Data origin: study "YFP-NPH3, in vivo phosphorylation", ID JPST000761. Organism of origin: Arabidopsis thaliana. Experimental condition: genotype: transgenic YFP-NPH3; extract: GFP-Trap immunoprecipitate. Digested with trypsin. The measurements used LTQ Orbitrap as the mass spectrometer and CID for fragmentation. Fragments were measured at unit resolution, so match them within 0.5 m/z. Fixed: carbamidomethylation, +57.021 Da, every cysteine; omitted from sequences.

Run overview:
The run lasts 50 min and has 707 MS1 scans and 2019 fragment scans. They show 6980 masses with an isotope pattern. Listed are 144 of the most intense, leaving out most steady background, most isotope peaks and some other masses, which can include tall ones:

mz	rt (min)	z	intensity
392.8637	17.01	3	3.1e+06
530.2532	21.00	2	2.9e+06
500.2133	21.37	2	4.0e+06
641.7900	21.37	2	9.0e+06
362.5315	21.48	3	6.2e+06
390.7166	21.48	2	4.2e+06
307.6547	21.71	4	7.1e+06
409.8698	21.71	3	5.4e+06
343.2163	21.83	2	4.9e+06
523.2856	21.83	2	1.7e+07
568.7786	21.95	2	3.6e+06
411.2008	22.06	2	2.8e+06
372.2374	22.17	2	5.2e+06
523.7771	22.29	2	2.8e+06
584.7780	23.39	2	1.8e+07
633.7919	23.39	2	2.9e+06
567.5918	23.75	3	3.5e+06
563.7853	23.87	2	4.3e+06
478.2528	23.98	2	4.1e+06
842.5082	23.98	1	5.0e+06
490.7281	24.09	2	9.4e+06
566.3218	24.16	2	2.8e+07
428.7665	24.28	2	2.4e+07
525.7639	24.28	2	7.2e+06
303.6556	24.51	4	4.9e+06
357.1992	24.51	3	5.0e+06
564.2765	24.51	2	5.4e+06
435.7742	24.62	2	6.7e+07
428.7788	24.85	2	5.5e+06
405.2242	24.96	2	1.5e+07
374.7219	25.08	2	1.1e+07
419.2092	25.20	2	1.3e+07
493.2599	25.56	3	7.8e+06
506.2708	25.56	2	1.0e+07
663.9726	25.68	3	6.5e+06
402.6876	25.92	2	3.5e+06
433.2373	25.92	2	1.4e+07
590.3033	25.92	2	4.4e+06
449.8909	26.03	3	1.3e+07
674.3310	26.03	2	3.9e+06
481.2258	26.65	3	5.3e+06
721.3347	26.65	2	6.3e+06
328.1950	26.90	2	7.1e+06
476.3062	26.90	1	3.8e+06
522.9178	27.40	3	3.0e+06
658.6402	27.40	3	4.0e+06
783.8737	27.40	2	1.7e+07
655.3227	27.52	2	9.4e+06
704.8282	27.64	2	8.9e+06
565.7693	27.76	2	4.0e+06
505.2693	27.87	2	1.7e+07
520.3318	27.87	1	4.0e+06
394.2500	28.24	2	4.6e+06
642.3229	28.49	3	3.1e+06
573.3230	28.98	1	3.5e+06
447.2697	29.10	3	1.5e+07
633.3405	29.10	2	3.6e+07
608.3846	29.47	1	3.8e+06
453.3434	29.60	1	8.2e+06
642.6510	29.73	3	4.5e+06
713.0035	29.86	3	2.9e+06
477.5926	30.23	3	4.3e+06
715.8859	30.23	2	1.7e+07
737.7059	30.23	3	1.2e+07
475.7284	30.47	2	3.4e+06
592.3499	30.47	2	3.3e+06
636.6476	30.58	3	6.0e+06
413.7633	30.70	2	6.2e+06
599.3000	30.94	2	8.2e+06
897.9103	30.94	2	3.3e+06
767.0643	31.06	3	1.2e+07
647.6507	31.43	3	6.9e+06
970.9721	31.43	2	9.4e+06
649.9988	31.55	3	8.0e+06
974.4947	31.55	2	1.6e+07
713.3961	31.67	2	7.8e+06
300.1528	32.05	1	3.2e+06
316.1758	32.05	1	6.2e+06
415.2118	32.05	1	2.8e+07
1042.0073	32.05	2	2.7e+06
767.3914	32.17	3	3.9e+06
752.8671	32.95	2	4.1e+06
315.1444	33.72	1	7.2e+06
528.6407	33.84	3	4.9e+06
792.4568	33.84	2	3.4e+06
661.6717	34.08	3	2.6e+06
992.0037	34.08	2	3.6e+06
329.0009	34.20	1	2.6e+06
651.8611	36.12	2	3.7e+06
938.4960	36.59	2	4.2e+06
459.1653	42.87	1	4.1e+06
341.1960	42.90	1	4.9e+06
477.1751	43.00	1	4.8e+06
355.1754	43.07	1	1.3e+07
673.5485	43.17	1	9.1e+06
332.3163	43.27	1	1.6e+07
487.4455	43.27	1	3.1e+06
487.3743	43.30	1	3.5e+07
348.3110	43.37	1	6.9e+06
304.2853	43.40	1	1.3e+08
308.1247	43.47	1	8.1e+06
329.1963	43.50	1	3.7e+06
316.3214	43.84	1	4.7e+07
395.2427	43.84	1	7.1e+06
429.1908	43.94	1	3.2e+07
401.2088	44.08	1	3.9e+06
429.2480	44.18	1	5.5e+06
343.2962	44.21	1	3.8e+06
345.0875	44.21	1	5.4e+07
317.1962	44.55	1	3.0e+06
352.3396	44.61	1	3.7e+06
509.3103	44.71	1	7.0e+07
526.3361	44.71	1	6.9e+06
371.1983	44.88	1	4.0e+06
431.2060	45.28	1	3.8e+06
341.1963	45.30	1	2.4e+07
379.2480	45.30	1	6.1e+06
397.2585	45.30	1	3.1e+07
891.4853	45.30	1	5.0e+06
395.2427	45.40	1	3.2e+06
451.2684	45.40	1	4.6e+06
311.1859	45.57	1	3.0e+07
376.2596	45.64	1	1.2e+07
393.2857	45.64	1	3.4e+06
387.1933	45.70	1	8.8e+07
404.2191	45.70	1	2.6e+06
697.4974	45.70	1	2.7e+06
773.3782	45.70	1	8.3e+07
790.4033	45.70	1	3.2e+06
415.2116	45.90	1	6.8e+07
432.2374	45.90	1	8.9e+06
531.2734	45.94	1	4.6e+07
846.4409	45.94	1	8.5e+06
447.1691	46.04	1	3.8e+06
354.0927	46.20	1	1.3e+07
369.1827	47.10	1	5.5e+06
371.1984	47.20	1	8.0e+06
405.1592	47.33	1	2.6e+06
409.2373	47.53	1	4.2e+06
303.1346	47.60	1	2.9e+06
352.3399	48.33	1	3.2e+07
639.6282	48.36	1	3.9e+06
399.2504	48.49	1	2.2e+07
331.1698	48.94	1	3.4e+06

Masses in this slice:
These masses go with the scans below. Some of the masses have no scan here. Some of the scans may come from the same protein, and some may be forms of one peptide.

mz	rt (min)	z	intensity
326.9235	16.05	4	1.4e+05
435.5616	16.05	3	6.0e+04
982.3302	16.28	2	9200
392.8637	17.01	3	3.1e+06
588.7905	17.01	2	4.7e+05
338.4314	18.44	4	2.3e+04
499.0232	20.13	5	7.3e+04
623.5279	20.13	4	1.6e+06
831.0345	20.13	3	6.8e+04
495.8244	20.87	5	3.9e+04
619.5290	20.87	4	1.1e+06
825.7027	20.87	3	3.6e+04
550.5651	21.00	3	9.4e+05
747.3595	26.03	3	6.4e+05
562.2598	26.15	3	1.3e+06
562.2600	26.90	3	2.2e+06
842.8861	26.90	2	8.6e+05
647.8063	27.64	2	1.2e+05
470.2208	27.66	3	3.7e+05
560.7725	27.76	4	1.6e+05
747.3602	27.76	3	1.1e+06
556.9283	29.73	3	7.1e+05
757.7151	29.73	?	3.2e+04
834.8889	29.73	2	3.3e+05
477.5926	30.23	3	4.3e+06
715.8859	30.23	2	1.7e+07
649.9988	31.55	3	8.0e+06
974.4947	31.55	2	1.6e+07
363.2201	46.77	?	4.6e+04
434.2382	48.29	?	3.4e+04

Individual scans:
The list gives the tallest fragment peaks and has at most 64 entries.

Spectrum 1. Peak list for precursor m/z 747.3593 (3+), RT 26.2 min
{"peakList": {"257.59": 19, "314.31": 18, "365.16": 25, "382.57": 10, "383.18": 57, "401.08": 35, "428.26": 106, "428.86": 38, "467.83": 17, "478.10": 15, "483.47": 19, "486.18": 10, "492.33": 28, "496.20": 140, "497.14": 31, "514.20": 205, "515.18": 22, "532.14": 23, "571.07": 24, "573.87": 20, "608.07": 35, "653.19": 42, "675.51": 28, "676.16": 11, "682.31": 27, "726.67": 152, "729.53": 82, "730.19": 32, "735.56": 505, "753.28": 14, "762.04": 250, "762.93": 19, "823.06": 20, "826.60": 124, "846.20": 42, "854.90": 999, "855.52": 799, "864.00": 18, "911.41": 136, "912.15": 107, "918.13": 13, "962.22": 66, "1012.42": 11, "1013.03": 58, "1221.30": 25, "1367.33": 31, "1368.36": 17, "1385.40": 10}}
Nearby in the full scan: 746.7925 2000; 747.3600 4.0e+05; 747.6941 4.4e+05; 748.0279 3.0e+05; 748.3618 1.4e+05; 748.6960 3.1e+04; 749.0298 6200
Possible sequences: {"ESTTLGEAM[Oxidation]GTYQPMIPNRK": "very high"}
Protein: Root phototropism protein 3 (RPT3, Q9FMF5)
Peaks accounted for: 854.90 y15++ | 855.52 y7+ | 762.04 y13++ | 514.20 y4+ or b5-H2O+ | 726.67 y12++ | 496.20 y4-H2O+ | 911.41 y16++ | 826.60 y14++ | 428.26 y7++ | 962.22 y17++ | 653.19 y11++ | 401.08 b4-H2O+ | 608.07 y16+++ | 497.14 y4-H2O+ M+1 | 675.51 y18+++ | 492.33 y8++ | 532.14 b5+ | 573.87 y9++

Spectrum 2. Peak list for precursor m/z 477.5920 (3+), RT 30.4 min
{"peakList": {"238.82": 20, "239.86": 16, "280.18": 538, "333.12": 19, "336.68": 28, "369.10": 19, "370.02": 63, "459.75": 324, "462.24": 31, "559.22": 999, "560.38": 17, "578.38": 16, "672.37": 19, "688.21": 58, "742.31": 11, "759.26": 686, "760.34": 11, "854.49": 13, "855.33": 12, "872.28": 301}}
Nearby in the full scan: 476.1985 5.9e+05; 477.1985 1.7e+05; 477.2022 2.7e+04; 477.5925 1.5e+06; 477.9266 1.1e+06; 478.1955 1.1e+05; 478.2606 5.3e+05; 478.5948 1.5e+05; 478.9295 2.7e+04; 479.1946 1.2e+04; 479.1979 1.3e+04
Possible sequences: {"FQVLAEALPESAR": "very high"}
Protein: Root phototropism protein 3 (RPT3, Q9FMF5)
Peaks accounted for: 559.22 y5+ or b5+ | 759.26 b7+ | 280.18 y5++ or b5++ | 872.28 y8+ or b8+ | 688.21 b6+ | 462.24 y4+ | 336.68 y6++ | 672.37 y6+ | 760.34 b7+ M+1

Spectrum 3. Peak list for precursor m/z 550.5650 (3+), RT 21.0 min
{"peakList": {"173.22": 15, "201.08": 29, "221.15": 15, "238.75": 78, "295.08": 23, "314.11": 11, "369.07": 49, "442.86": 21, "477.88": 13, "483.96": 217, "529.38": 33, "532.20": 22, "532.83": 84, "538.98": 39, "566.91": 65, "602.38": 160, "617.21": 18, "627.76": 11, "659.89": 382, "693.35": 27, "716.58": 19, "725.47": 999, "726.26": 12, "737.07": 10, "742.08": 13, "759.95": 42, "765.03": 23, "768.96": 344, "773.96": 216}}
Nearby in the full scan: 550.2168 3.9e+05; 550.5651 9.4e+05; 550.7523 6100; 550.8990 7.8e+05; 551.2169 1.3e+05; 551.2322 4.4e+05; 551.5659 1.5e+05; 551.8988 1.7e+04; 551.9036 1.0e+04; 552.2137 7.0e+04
Possible sequences: {"LSMDACM[Oxidation]HAAQNER": "high"}
Protein: Root phototropism protein 3 (RPT3, Q9FMF5)
Peaks accounted for: 725.47 y12++ | 659.89 y11++ | 768.96 y13++ | 483.96 y12+++ | 602.38 y10++ | 566.91 y9++ | 759.95 y13-H2O++ | 529.38 y4-NH3+ | 201.08 b2+

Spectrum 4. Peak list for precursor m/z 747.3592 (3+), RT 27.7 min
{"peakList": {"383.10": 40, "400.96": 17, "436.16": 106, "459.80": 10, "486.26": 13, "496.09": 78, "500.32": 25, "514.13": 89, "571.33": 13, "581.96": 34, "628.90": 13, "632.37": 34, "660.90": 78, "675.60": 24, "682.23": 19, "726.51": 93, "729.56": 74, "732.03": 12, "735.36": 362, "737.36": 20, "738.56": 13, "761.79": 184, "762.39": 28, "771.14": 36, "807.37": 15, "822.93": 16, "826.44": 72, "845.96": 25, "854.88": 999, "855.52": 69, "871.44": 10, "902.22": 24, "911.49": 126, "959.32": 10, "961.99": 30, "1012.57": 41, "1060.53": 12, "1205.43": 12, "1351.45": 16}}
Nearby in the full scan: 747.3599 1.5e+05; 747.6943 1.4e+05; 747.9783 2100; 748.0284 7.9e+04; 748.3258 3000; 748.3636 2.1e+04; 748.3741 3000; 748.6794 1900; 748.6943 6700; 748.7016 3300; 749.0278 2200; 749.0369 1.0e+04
The same precursor as scan 1, but 2 min later. A modification may sit on another residue here, which would move the fragments between the two sites. Recurring here: that scan's y12++, y13++, y14++, y15++, y16++, y17++ and y18+++.
Possible sequences: {"ESTTLGEAMGTYQPM[Oxidation]IPNRK": "very high"}
Protein: Root phototropism protein 3 (RPT3, Q9FMF5)
Peaks accounted for: 854.88 y15++ | 761.79 y13++ | 911.49 y16++ | 436.16 y7++ | 726.51 y12++ | 514.13 y4+ or b5-H2O+ | 660.90 y11++ | 826.44 y14++ | 1012.57 y18++ | 632.37 y10++ | 581.96 y9++ | 961.99 y17++ | 845.96 y15-H2O++ | 500.32 y8++ | 675.60 y18+++

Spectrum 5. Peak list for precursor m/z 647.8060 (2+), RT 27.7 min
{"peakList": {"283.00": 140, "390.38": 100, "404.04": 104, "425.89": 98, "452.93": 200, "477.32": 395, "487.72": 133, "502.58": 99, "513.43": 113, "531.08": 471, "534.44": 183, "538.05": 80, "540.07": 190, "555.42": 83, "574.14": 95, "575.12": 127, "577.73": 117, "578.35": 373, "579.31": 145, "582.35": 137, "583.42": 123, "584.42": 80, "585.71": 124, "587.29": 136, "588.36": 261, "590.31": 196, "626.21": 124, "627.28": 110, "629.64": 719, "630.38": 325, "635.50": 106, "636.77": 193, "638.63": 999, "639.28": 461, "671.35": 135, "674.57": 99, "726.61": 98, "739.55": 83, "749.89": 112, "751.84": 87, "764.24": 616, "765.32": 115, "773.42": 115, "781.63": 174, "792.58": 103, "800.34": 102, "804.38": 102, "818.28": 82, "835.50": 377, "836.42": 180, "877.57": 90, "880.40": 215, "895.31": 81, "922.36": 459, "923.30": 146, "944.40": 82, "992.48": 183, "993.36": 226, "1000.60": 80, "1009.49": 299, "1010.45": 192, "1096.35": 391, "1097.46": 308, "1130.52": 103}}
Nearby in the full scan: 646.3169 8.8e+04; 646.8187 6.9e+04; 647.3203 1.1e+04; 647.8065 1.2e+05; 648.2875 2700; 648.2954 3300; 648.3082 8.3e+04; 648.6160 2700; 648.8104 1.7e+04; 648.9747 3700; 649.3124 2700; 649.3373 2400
Possible sequences: {"TPSSSAWTSGWK": "very high"}
Protein: Root phototropism protein 3 (RPT3, Q9FMF5)
Peaks accounted for: 638.63 p-H2O++ | 764.24 y6+ | 531.08 b6+ | 922.36 y8+ | 477.32 y4+ | 1096.35 y10+ | 835.50 y7+ | 578.35 y5+ | 1097.46 y10+ M+1 | 1009.49 y9+ | 1010.45 y9+ M+1 | 836.42 y7+ M+1 | 923.30 y8+ M+1 | 579.31 y5+ M+1 | 765.32 y6+ M+1 | 1130.52 b11-H2O+ | 800.34 b8-H2O+ | 390.38 y3+ | 944.40 b10-H2O+ | 818.28 b8+

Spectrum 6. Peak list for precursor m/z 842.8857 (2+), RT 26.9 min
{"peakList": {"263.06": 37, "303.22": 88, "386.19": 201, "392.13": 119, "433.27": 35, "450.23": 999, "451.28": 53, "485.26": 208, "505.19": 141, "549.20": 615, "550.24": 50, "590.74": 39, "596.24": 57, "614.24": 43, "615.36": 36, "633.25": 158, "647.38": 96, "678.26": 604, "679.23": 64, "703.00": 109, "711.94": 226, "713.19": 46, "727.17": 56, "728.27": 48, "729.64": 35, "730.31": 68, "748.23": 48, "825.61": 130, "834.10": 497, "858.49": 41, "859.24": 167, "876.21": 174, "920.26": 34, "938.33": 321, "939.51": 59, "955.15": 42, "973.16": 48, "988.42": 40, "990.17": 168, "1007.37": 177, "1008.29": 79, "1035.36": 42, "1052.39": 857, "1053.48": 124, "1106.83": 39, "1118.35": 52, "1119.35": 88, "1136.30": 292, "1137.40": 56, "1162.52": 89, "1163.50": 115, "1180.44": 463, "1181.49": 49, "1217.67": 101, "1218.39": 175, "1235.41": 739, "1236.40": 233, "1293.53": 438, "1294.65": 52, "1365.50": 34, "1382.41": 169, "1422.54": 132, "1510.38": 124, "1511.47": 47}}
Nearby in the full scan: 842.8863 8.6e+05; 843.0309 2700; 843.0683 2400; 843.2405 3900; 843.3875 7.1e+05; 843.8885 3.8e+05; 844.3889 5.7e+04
Possible sequences: {"YVELQNEMEVM[Oxidation]QR": "very high"}
Protein: Root phototropism protein 3 (RPT3, Q9FMF5)
Peaks accounted for: 450.23 y3+ | 1052.39 y8+ | 1235.41 b10+ | 549.20 y4+ | 678.26 y5+ | 834.10 p-H2O++ | 1180.44 y9+ | 1293.53 y10+ | 938.33 y7+ | 1136.30 b9+ | 1236.40 b10+ M+1 | 711.94 y11++ | 1007.37 b8+ | 1218.39 b10-NH3+ | 876.21 b7+ | 1382.41 b11+ | 859.24 b7-NH3+ | 633.25 b5+ | 505.19 b4+ | 1422.54 y11+ | 1053.48 y8+ M+1 | 392.13 b3+ | 1163.50 y9-NH3+ | 647.38 y10++ | 1162.52 y9-H2O+ | 303.22 y2+ | 1119.35 b9-NH3+ | 1008.29 b8+ M+1 | 730.31 b6-NH3+ | 679.23 y5+ M+1 | 939.51 y7+ M+1 | 1137.40 b9+ M+1 | 451.28 y3+ M+1 | 1294.65 y10+ M+1 | 1118.35 b9-H2O+ | 550.24 y4+ M+1 | 1181.49 y9+ M+1 | 1035.36 y8-NH3+ | 590.74 y9++ | 263.06 b2+ | 1365.50 b11-NH3+ | 920.26 y7-H2O+

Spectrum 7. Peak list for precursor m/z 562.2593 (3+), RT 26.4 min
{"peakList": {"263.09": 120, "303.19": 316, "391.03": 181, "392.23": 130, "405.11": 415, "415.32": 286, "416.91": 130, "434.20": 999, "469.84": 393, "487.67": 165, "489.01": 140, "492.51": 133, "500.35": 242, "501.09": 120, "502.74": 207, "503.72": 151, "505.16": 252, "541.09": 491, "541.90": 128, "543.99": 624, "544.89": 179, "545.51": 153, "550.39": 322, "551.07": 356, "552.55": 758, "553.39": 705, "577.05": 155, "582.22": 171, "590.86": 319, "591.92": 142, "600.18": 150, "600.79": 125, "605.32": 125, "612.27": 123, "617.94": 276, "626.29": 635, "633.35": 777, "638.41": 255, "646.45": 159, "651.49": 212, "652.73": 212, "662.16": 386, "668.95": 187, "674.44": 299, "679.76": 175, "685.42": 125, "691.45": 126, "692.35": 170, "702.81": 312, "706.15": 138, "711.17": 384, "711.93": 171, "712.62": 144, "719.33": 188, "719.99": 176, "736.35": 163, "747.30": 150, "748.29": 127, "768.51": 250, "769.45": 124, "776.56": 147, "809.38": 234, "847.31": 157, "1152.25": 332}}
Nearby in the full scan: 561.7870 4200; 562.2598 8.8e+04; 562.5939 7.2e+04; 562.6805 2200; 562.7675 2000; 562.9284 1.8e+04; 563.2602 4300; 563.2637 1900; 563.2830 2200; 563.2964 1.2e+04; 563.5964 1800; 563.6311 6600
The same neutral mass as scan 6, at another charge. A modification may sit on another residue here, which would move the fragments between the two sites. Shared peaks include that scan's b2+, b4+, b5+, y2+ and y9++.
Possible sequences: {"YVELQNEM[Oxidation]EVMQR": "very high"}
Protein: Root phototropism protein 3 (RPT3, Q9FMF5)
Peaks accounted for: 434.20 y3+ | 633.35 b5+ | 626.29 b10++ | 405.11 y6++ | 469.84 y7++ | 662.16 y5+ | 590.86 y9++ | 303.19 y2+ | 638.41 y10-H2O++ | 505.16 b4+ | 809.38 y6+ | 577.05 b9++ | 605.32 a5+ | 263.09 b2+

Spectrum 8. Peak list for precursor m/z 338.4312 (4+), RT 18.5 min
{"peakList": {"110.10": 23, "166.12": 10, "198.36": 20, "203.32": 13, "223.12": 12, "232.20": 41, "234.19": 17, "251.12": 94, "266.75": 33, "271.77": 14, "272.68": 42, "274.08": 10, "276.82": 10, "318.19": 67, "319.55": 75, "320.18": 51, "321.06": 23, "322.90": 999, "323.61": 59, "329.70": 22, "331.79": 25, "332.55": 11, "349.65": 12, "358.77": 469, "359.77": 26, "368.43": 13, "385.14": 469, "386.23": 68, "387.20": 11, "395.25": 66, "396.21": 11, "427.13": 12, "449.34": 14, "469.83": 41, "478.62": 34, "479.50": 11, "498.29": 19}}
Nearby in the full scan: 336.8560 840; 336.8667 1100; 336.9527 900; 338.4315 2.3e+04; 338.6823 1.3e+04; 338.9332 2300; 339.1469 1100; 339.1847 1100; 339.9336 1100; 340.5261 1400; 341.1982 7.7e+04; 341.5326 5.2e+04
Possible sequences: {"IRDIHPSHYGR": "very high"}
Protein: DNA-directed RNA polymerase subunit beta (rpoB, P50546)
Peaks accounted for: 322.90 y8+++ | 358.77 y6++ | 385.14 b3+ | 386.23 b3+ M+1 | 318.19 b5++ | 395.25 y3+ | 232.20 y2+ | 266.75 y4++ | 110.10 immonium H | 396.21 y3+ M+1

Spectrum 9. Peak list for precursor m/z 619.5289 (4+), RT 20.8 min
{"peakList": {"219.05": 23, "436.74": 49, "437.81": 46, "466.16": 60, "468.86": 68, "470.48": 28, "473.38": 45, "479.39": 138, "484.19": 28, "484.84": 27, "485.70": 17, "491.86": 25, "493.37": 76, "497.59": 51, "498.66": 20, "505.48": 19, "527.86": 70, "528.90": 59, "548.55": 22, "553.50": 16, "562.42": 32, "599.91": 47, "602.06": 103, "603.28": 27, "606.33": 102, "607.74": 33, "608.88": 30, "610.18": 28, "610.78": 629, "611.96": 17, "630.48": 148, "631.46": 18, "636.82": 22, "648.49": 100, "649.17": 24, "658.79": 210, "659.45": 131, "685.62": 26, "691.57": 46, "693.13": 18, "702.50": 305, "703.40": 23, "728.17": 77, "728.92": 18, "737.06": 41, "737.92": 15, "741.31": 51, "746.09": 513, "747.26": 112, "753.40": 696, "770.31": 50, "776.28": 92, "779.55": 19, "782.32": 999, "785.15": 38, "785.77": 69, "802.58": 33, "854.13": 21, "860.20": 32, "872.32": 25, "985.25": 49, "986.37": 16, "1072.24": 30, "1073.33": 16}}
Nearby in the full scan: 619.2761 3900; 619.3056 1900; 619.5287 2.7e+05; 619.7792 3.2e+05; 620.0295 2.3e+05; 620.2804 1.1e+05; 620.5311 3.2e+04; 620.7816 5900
Possible sequences: {"MSGQESHDISSGGEQAGVDHPPPR": "very high"}
Protein: Root phototropism protein 3 (RPT3, Q9FMF5)
Peaks accounted for: 782.32 y23+++ | 753.40 y22+++ | 746.09 y15++ | 702.50 y14++ | 658.79 y13++ | 630.48 y12++ | 602.06 y11++ or b6-H2O+ | 648.49 y19+++ | 776.28 y23-H2O+++ | 466.16 y4+ | 436.74 b8++ | 985.25 b9+ | 802.58 y16++ | 860.20 y17++ | 872.32 b8+ | 219.05 b2+ | 986.37 b9+ M+1

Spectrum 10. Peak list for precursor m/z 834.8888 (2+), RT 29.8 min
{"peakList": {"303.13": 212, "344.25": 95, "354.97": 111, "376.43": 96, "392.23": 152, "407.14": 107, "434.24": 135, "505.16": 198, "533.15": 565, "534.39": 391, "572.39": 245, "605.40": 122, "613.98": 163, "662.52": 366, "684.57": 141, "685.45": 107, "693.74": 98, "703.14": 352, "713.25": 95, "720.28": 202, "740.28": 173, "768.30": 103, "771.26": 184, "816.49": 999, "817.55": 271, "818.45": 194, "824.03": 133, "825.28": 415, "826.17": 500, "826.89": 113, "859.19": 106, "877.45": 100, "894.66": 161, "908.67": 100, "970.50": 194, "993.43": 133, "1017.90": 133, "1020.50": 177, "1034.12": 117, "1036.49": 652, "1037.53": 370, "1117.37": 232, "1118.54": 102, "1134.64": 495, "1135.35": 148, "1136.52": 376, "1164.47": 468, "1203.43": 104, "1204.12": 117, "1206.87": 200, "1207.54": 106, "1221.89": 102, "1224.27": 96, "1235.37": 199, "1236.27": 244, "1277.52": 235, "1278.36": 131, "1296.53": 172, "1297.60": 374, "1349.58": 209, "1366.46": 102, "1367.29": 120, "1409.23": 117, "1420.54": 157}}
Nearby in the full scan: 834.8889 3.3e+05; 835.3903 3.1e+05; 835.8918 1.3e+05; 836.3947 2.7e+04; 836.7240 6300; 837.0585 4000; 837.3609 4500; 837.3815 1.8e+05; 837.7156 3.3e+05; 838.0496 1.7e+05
Compared with scan 7, this peptide measures about 15.99 Da lighter. Shared peaks include that scan's b4+, y2+, y3+ and y5+.
Possible sequences: {"YVELQNEMEVMQR": "very high"}
Protein: Root phototropism protein 3 (RPT3, Q9FMF5)
Peaks accounted for: 1036.49 y8+ | 533.15 y4+ | 826.17 p-H2O++ | 1164.47 y9+ | 1136.52 b9+ | 1037.53 y8+ M+1 | 662.52 y5+ | 1277.52 y10+ | 303.13 y2+ | 1349.58 b11-NH3+ | 1235.37 b10+ | 505.16 b4+ | 392.23 b3+ | 434.24 y3+ | 1278.36 y10+ M+1 | 605.40 a5+ | 1366.46 b11+

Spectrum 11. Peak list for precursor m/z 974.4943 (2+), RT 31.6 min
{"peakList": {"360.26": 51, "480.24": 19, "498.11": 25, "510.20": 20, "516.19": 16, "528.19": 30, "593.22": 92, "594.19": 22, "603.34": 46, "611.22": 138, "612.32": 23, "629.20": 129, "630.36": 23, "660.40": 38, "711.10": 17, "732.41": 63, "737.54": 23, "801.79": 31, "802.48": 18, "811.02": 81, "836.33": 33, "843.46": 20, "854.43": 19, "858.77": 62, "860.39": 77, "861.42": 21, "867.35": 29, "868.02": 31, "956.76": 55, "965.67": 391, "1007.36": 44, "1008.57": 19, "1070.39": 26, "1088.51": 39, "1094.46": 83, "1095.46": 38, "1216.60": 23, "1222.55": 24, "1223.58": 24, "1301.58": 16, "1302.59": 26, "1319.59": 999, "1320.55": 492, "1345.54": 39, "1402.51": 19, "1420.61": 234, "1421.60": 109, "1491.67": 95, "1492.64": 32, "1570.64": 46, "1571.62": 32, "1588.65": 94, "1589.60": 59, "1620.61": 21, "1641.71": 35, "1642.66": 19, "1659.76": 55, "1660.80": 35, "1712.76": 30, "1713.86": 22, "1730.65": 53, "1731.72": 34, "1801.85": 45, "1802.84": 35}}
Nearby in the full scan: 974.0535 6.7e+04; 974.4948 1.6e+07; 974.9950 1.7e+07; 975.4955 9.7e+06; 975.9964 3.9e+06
Possible sequences: {"TLIEATPQSFQEGWAAAK": "very high"}
Protein: Root phototropism protein 3 (RPT3, Q9FMF5)
Peaks accounted for: 1319.59 y12+ | 1320.55 y12+ M+1 | 965.67 p-H2O++ | 1420.61 y13+ | 611.22 b6-H2O+ | 629.20 b6+ | 1421.60 y13+ M+1 | 1491.67 y14+ | 1588.65 b14+ | 1094.46 y10+ | 811.02 y15++ | 860.39 y8+ | 732.41 y7+ | 1589.60 b14+ M+1 | 1659.76 b15+ | 1730.65 b16+ | 360.26 y4+ | 603.34 y6+ | 1570.64 b14-H2O+ | 1801.85 b17+ | 1007.36 y9+ | 1088.51 b10+ | 1345.54 b12+ | 660.40 y12++ | 1095.46 y10+ M+1 | 1641.71 b15-H2O+ | 1660.80 b15+ M+1 | 1802.84 b17+ M+1 | 1731.72 b16+ M+1 | 836.33 b8-H2O+ | 1492.64 y14+ M+1 | 801.79 y15-H2O++ | 1712.76 b16-H2O+ | 867.35 y16++ | 1302.59 y12-NH3+ | 1222.55 y11+ | 1216.60 b11+ | 612.32 b6-H2O+ M+1 | 630.36 b6+ M+1 | 1620.61 y15+ | 861.42 y8+ M+1 | 510.20 b5-H2O+ | 854.43 b8+ | 1301.58 y12-H2O+

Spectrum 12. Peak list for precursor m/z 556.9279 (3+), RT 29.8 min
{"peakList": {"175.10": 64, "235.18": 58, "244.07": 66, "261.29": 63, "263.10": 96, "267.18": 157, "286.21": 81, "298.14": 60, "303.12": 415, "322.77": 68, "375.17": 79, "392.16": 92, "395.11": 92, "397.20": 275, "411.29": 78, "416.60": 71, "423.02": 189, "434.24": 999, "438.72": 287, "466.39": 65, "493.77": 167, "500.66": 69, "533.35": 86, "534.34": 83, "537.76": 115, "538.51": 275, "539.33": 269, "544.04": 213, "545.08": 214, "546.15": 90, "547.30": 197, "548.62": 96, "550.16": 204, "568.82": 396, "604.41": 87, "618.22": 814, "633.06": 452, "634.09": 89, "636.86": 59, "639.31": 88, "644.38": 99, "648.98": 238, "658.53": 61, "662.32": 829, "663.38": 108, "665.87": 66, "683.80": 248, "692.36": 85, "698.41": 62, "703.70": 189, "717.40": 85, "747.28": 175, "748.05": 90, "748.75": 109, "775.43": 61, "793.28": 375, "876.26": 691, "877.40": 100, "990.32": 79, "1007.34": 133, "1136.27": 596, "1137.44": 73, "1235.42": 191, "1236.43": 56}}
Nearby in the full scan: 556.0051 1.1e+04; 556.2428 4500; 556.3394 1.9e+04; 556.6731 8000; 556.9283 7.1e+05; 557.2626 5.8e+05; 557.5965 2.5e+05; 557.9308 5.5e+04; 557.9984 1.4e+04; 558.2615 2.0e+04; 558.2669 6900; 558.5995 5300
The same neutral mass as scan 10, at another charge and at about the same time. Shared peaks include scan 10's b3+, b9+, b10+, y2+, y3+, y4+ and y5+.
Possible sequences: {"YVELQNEMEVMQR": "very high"}
Protein: Root phototropism protein 3 (RPT3, Q9FMF5)
Peaks accounted for: 434.24 y3+ | 662.32 y5+ | 618.22 b10++ | 876.26 b7+ | 1136.27 b9+ | 633.06 b5+ | 303.12 y2+ | 568.82 b9++ | 793.28 y6+ | 438.72 b7++ | 397.20 y6++ | 683.80 b11++ | 1235.42 b10+ | 703.70 y11++ | 747.28 b6+ | 267.18 y4++ | 1007.34 b8+ | 663.38 y5+ M+1 | 877.40 b7+ M+1 | 263.10 b2+ | 392.16 b3+ | 634.09 b5+ M+1 | 639.31 y10++ | 533.35 y4+ | 990.32 b8-NH3+ | 1137.44 b9+ M+1 | 175.10 y1+ | 775.43 y6-H2O+ | 235.18 a2+ | 1236.43 b10+ M+1

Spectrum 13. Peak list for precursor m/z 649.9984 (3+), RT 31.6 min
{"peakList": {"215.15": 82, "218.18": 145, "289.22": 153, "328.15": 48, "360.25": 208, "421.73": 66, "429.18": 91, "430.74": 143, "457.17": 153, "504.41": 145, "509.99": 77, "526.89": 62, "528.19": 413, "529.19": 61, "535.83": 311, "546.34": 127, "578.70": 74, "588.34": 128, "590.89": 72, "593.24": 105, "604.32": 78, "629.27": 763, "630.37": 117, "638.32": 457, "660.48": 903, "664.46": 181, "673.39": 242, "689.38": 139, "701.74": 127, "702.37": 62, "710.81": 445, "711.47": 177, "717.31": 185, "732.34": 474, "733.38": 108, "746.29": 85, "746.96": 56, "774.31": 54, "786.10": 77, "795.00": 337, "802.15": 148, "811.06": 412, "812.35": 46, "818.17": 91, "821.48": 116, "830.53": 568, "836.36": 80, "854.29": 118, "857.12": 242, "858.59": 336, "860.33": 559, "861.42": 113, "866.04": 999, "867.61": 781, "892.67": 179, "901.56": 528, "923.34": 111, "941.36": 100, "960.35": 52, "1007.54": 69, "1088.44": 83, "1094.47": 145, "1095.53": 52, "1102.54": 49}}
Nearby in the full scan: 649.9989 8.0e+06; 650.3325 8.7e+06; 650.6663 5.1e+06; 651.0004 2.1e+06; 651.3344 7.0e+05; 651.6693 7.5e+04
Same neutral mass as scan 11, in a different charge state and at about the same time. Recurring here: that scan's y4+, y7+, y8+, y9+, y10+, y12++, y15++ and y16++.
Possible sequences: {"TLIEATPQSFQEGWAAAK": "very high"}
Protein: Root phototropism protein 3 (RPT3, Q9FMF5)
Peaks accounted for: 866.04 b16++ | 660.48 y12++ | 867.61 y16++ | 629.27 b6+ | 830.53 b15++ | 860.33 y8+ | 901.56 b17++ | 732.34 y7+ | 710.81 y13++ | 528.19 b5+ | 811.06 y15++ | 795.00 b14++ | 535.83 b10-H2O++ | 673.39 b12++ | 360.25 y4+ | 664.46 b12-H2O++ | 289.22 y3+ | 457.17 b4+ | 504.41 y9++ | 1094.47 y10+ | 218.18 y2+ | 430.74 y8++ | 701.74 b13++ or y13-H2O++ | 546.34 y5+ | 854.29 b8+ | 630.37 b6+ M+1 | 821.48 b15-H2O++ | 861.42 y8+ M+1 | 733.38 y7+ M+1 | 941.36 b9+ | 429.18 a4+ | 746.29 y14++ | 1088.44 b10+ | 215.15 b2+ | 836.36 b8-H2O+ | 1007.54 y9+ | 1095.53 y10+ M+1 | 328.15 b3+

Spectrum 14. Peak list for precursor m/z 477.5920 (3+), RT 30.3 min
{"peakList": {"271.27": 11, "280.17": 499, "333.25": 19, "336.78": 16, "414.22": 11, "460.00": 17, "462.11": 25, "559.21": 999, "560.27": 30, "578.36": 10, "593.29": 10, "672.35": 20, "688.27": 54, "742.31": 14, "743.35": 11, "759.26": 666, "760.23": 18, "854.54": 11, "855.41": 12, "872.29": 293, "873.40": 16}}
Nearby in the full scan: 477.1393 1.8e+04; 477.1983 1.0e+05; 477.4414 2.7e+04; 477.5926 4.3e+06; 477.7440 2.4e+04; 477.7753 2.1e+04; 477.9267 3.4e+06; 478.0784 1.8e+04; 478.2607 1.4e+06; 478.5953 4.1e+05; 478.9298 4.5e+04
The same precursor as scan 2 and at about the same time. Recurring here: that scan's b6+, b7+, y4+ and y6+.
Possible sequences: {"FQVLAEALPESAR": "very high"}
Protein: Root phototropism protein 3 (RPT3, Q9FMF5)
Peaks accounted for: 559.21 y5+ or b5+ | 759.26 b7+ | 280.17 y5++ or b5++ | 872.29 y8+ | 688.27 b6+ | 462.11 y4+ | 672.35 y6+ | 760.23 b7+ M+1 | 873.40 y8+ M+1

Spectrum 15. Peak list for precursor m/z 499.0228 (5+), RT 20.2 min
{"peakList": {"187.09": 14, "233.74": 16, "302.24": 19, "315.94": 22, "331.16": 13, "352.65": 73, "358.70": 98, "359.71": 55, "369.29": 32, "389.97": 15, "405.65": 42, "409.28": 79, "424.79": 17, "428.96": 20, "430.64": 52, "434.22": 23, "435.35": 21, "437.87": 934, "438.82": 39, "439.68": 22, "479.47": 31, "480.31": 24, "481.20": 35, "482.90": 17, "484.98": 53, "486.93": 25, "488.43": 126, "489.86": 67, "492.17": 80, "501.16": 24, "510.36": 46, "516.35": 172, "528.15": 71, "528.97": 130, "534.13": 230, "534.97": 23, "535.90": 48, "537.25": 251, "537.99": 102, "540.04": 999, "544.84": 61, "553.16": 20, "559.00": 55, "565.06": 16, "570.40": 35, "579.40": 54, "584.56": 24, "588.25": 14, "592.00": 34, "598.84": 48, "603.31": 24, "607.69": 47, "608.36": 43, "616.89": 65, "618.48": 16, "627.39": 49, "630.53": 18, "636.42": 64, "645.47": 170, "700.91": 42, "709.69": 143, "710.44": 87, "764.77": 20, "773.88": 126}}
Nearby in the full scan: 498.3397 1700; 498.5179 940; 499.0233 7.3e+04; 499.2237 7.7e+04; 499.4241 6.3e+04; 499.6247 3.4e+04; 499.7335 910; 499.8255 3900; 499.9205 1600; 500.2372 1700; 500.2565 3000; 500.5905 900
Possible sequences: {"M[Oxidation]SGQESHDISSGGEQAGVDHPPPR": "very high"}
Protein: Root phototropism protein 3 (RPT3, Q9FMF5)
Peaks accounted for: 437.87 y8++ | 537.25 y10++ | 645.47 b13++ | 709.69 b14++ | 773.88 b15++ | 616.89 b12++ | 369.29 y3+ | 603.31 y5+

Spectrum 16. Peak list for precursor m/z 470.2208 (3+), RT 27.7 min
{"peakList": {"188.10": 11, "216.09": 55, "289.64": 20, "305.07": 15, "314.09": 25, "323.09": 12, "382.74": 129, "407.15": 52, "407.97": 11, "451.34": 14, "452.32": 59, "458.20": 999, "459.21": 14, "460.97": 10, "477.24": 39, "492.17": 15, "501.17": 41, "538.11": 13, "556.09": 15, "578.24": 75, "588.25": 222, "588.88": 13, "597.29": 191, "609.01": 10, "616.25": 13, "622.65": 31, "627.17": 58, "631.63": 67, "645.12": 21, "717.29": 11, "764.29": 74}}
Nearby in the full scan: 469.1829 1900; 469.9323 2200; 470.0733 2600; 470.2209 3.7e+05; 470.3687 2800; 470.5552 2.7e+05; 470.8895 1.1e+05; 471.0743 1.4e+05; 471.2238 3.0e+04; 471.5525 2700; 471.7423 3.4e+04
Relative to scan 5, this peptide measures about 114.04 Da heavier. Shared peaks include that scan's y4+, y5+ and y6+. Moved by the same mass: scan 5's b6+ to 645.12 (b7+ here).
Possible sequences: {"NTPSSSAWTSGWK": "high"}
Protein: Root phototropism protein 3 (RPT3, Q9FMF5)
Peaks accounted for: 458.20 b9-H2O++ | 588.25 y11-H2O++ | 597.29 y11++ | 382.74 y6++ | 578.24 y5+ | 764.29 y6+ | 631.63 b12++ | 627.17 b7-H2O+ | 216.09 b2+ | 407.15 b8-H2O++ | 501.17 b10-H2O++ | 477.24 y4+ | 622.65 b12-H2O++ | 314.09 b7-H2O++ | 645.12 b7+

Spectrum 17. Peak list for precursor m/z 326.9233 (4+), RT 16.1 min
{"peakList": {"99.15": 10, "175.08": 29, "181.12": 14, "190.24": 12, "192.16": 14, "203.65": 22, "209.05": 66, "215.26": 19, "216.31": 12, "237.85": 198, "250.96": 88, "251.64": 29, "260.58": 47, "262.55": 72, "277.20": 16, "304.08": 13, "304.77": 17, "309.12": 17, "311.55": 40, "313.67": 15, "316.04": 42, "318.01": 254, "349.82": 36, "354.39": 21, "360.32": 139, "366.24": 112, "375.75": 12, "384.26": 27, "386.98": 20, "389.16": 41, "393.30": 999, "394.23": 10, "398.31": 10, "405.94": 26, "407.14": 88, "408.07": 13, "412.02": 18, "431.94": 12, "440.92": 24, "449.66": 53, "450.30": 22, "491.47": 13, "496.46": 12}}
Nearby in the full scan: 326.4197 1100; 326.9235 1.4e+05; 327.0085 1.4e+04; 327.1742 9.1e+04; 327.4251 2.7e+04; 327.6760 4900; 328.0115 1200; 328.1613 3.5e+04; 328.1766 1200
Possible sequences: {"AHPTLSEHERK": "high"}
Protein: Root phototropism protein 3 (RPT3, Q9FMF5)
Peaks accounted for: 393.30 y6++ | 366.24 y9+++ | 407.14 b4+ | 209.05 b2+ | 449.66 y7++ | 260.58 b5++ | 389.16 b4-H2O+ | 349.82 y5++ | 408.07 b4+ M+1

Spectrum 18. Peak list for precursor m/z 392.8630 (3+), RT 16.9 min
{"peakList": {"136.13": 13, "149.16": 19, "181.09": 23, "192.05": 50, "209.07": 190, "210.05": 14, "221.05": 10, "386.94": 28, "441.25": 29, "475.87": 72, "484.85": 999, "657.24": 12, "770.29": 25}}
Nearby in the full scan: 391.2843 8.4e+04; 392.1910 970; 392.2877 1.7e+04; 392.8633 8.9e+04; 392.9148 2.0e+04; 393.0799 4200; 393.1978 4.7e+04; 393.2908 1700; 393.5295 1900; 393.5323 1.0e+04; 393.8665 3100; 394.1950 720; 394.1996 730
Possible sequences: {"AHPTLSEHER": "high"}
Protein: Root phototropism protein 3 (RPT3, Q9FMF5)
Peaks accounted for: 484.85 y8++ | 209.07 b2+ | 475.87 y8-H2O++ | 192.05 b2-NH3+ | 441.25 y3+ | 386.94 p-H2O+++ | 770.29 y6+ | 181.09 a2+ | 657.24 y5+

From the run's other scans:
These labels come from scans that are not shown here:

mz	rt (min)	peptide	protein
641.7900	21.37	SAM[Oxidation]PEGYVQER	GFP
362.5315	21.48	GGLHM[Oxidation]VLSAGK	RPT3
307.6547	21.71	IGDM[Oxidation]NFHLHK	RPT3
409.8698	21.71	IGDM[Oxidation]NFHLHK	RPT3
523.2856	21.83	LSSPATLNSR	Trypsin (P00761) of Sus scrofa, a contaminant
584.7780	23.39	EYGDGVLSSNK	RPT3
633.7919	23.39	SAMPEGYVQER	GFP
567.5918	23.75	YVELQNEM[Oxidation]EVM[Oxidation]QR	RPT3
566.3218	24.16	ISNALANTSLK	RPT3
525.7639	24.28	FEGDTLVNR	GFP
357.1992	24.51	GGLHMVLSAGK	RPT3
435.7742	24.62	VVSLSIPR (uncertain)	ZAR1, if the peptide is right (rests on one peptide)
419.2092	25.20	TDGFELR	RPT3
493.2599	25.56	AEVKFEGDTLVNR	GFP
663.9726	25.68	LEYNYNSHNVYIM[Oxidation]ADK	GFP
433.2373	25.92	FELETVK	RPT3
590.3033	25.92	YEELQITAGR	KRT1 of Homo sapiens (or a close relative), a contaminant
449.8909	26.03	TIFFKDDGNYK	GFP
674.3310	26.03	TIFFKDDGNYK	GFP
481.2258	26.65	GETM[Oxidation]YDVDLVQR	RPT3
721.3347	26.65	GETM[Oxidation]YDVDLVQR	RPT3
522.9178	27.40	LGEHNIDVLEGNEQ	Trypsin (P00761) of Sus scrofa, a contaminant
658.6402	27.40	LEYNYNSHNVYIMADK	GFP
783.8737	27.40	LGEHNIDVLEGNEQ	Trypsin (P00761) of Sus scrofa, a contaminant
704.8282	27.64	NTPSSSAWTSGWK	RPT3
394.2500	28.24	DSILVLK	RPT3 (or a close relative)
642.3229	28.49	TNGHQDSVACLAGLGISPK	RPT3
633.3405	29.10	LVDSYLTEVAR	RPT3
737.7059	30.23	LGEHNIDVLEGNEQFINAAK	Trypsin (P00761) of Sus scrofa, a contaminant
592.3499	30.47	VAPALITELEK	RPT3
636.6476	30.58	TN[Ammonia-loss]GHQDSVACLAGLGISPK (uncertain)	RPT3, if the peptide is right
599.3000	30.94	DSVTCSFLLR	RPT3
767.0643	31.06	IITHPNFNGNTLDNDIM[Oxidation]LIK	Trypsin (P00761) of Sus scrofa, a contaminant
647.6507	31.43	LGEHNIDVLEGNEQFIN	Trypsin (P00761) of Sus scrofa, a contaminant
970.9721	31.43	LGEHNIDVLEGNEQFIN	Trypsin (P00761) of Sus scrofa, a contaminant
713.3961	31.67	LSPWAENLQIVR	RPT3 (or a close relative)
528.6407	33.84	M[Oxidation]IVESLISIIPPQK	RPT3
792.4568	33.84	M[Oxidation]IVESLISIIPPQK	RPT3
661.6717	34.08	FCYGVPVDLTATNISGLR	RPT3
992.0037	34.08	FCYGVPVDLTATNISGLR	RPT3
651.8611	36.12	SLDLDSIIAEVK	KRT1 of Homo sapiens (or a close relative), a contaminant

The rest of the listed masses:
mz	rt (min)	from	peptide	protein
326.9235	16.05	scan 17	AHPTLSEHERK	RPT3
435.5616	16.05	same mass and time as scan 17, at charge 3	AHPTLSEHERK	RPT3
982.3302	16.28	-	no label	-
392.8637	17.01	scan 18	AHPTLSEHER	RPT3
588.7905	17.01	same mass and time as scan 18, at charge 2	AHPTLSEHER	RPT3
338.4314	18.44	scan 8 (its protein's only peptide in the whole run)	IRDIHPSHYGR	rpoB (rests on one peptide)
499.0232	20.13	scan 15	M[Oxidation]SGQESHDISSGGEQAGVDHPPPR	RPT3
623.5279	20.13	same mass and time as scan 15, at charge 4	M[Oxidation]SGQESHDISSGGEQAGVDHPPPR	RPT3
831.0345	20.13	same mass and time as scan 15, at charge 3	M[Oxidation]SGQESHDISSGGEQAGVDHPPPR	RPT3
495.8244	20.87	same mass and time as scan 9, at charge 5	MSGQESHDISSGGEQAGVDHPPPR	RPT3
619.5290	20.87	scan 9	MSGQESHDISSGGEQAGVDHPPPR	RPT3
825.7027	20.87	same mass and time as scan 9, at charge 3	MSGQESHDISSGGEQAGVDHPPPR	RPT3
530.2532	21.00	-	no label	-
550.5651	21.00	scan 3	LSMDACM[Oxidation]HAAQNER	RPT3
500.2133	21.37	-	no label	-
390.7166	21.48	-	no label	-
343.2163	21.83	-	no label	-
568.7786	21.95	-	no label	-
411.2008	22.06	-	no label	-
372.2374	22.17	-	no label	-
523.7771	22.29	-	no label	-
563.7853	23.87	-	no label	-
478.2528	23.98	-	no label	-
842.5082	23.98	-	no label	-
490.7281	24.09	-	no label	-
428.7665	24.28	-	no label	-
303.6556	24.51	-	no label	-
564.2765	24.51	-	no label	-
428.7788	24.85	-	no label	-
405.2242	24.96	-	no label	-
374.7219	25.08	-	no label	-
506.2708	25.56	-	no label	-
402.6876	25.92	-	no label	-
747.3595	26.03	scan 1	ESTTLGEAM[Oxidation]GTYQPMIPNRK	RPT3
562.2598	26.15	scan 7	YVELQNEM[Oxidation]EVMQR	RPT3
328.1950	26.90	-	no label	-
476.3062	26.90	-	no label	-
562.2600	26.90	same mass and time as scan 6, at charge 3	YVELQNEMEVM[Oxidation]QR	RPT3
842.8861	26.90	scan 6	YVELQNEMEVM[Oxidation]QR	RPT3
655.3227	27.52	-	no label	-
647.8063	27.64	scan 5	TPSSSAWTSGWK	RPT3
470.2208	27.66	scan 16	NTPSSSAWTSGWK	RPT3
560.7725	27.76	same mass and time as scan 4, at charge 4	ESTTLGEAMGTYQPM[Oxidation]IPNRK	RPT3
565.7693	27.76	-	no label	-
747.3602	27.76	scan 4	ESTTLGEAMGTYQPM[Oxidation]IPNRK	RPT3
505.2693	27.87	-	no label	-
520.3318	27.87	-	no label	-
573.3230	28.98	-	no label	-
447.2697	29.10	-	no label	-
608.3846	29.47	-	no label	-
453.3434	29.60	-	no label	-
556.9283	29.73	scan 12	YVELQNEMEVMQR	RPT3
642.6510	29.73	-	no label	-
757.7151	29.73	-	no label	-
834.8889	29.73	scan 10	YVELQNEMEVMQR	RPT3
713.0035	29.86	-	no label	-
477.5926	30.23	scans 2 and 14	FQVLAEALPESAR	RPT3
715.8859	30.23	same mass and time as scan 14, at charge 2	FQVLAEALPESAR	RPT3
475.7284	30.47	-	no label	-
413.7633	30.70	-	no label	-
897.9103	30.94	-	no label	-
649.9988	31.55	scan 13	TLIEATPQSFQEGWAAAK	RPT3
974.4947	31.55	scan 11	TLIEATPQSFQEGWAAAK	RPT3
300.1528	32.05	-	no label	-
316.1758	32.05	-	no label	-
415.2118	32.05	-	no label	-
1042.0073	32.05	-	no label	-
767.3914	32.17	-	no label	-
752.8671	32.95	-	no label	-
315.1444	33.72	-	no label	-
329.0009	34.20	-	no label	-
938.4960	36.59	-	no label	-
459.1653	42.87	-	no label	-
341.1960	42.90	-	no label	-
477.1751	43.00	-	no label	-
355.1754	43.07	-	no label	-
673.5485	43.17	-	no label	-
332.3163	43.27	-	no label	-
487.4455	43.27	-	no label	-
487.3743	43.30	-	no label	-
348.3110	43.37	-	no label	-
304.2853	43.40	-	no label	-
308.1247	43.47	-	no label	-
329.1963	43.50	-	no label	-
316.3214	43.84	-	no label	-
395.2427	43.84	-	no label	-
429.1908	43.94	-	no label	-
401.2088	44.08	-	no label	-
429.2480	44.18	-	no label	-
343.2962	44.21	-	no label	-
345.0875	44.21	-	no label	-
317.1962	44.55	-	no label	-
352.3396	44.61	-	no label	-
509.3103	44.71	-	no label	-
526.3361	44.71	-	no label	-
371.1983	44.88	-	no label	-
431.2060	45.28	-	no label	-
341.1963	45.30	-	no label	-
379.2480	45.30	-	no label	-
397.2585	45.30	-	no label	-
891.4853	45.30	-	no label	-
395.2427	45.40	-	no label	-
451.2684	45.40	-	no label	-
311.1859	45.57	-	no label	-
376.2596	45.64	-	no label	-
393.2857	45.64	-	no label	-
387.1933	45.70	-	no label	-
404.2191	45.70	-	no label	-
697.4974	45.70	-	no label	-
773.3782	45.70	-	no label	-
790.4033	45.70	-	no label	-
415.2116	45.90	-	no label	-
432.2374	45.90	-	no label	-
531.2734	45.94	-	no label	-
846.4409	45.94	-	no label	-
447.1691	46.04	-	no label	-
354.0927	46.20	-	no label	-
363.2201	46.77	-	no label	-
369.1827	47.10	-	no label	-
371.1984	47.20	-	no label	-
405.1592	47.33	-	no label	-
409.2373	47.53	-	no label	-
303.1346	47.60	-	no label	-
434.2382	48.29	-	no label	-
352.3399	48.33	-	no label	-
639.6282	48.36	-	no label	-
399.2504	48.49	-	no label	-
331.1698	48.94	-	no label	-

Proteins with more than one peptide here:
- Scans 1, 2, 3, 4, 5, 6, 7, 9, 10, 11, 12, 13, 14, 15, 16, 17 and 18: 10 peptides of Root phototropism protein 3 (RPT3, Q9FMF5). These scans cover residues 527-539, 555-565, 576-589, 617-654, 671-683, 693-705 and 713-736 of its 746 residues.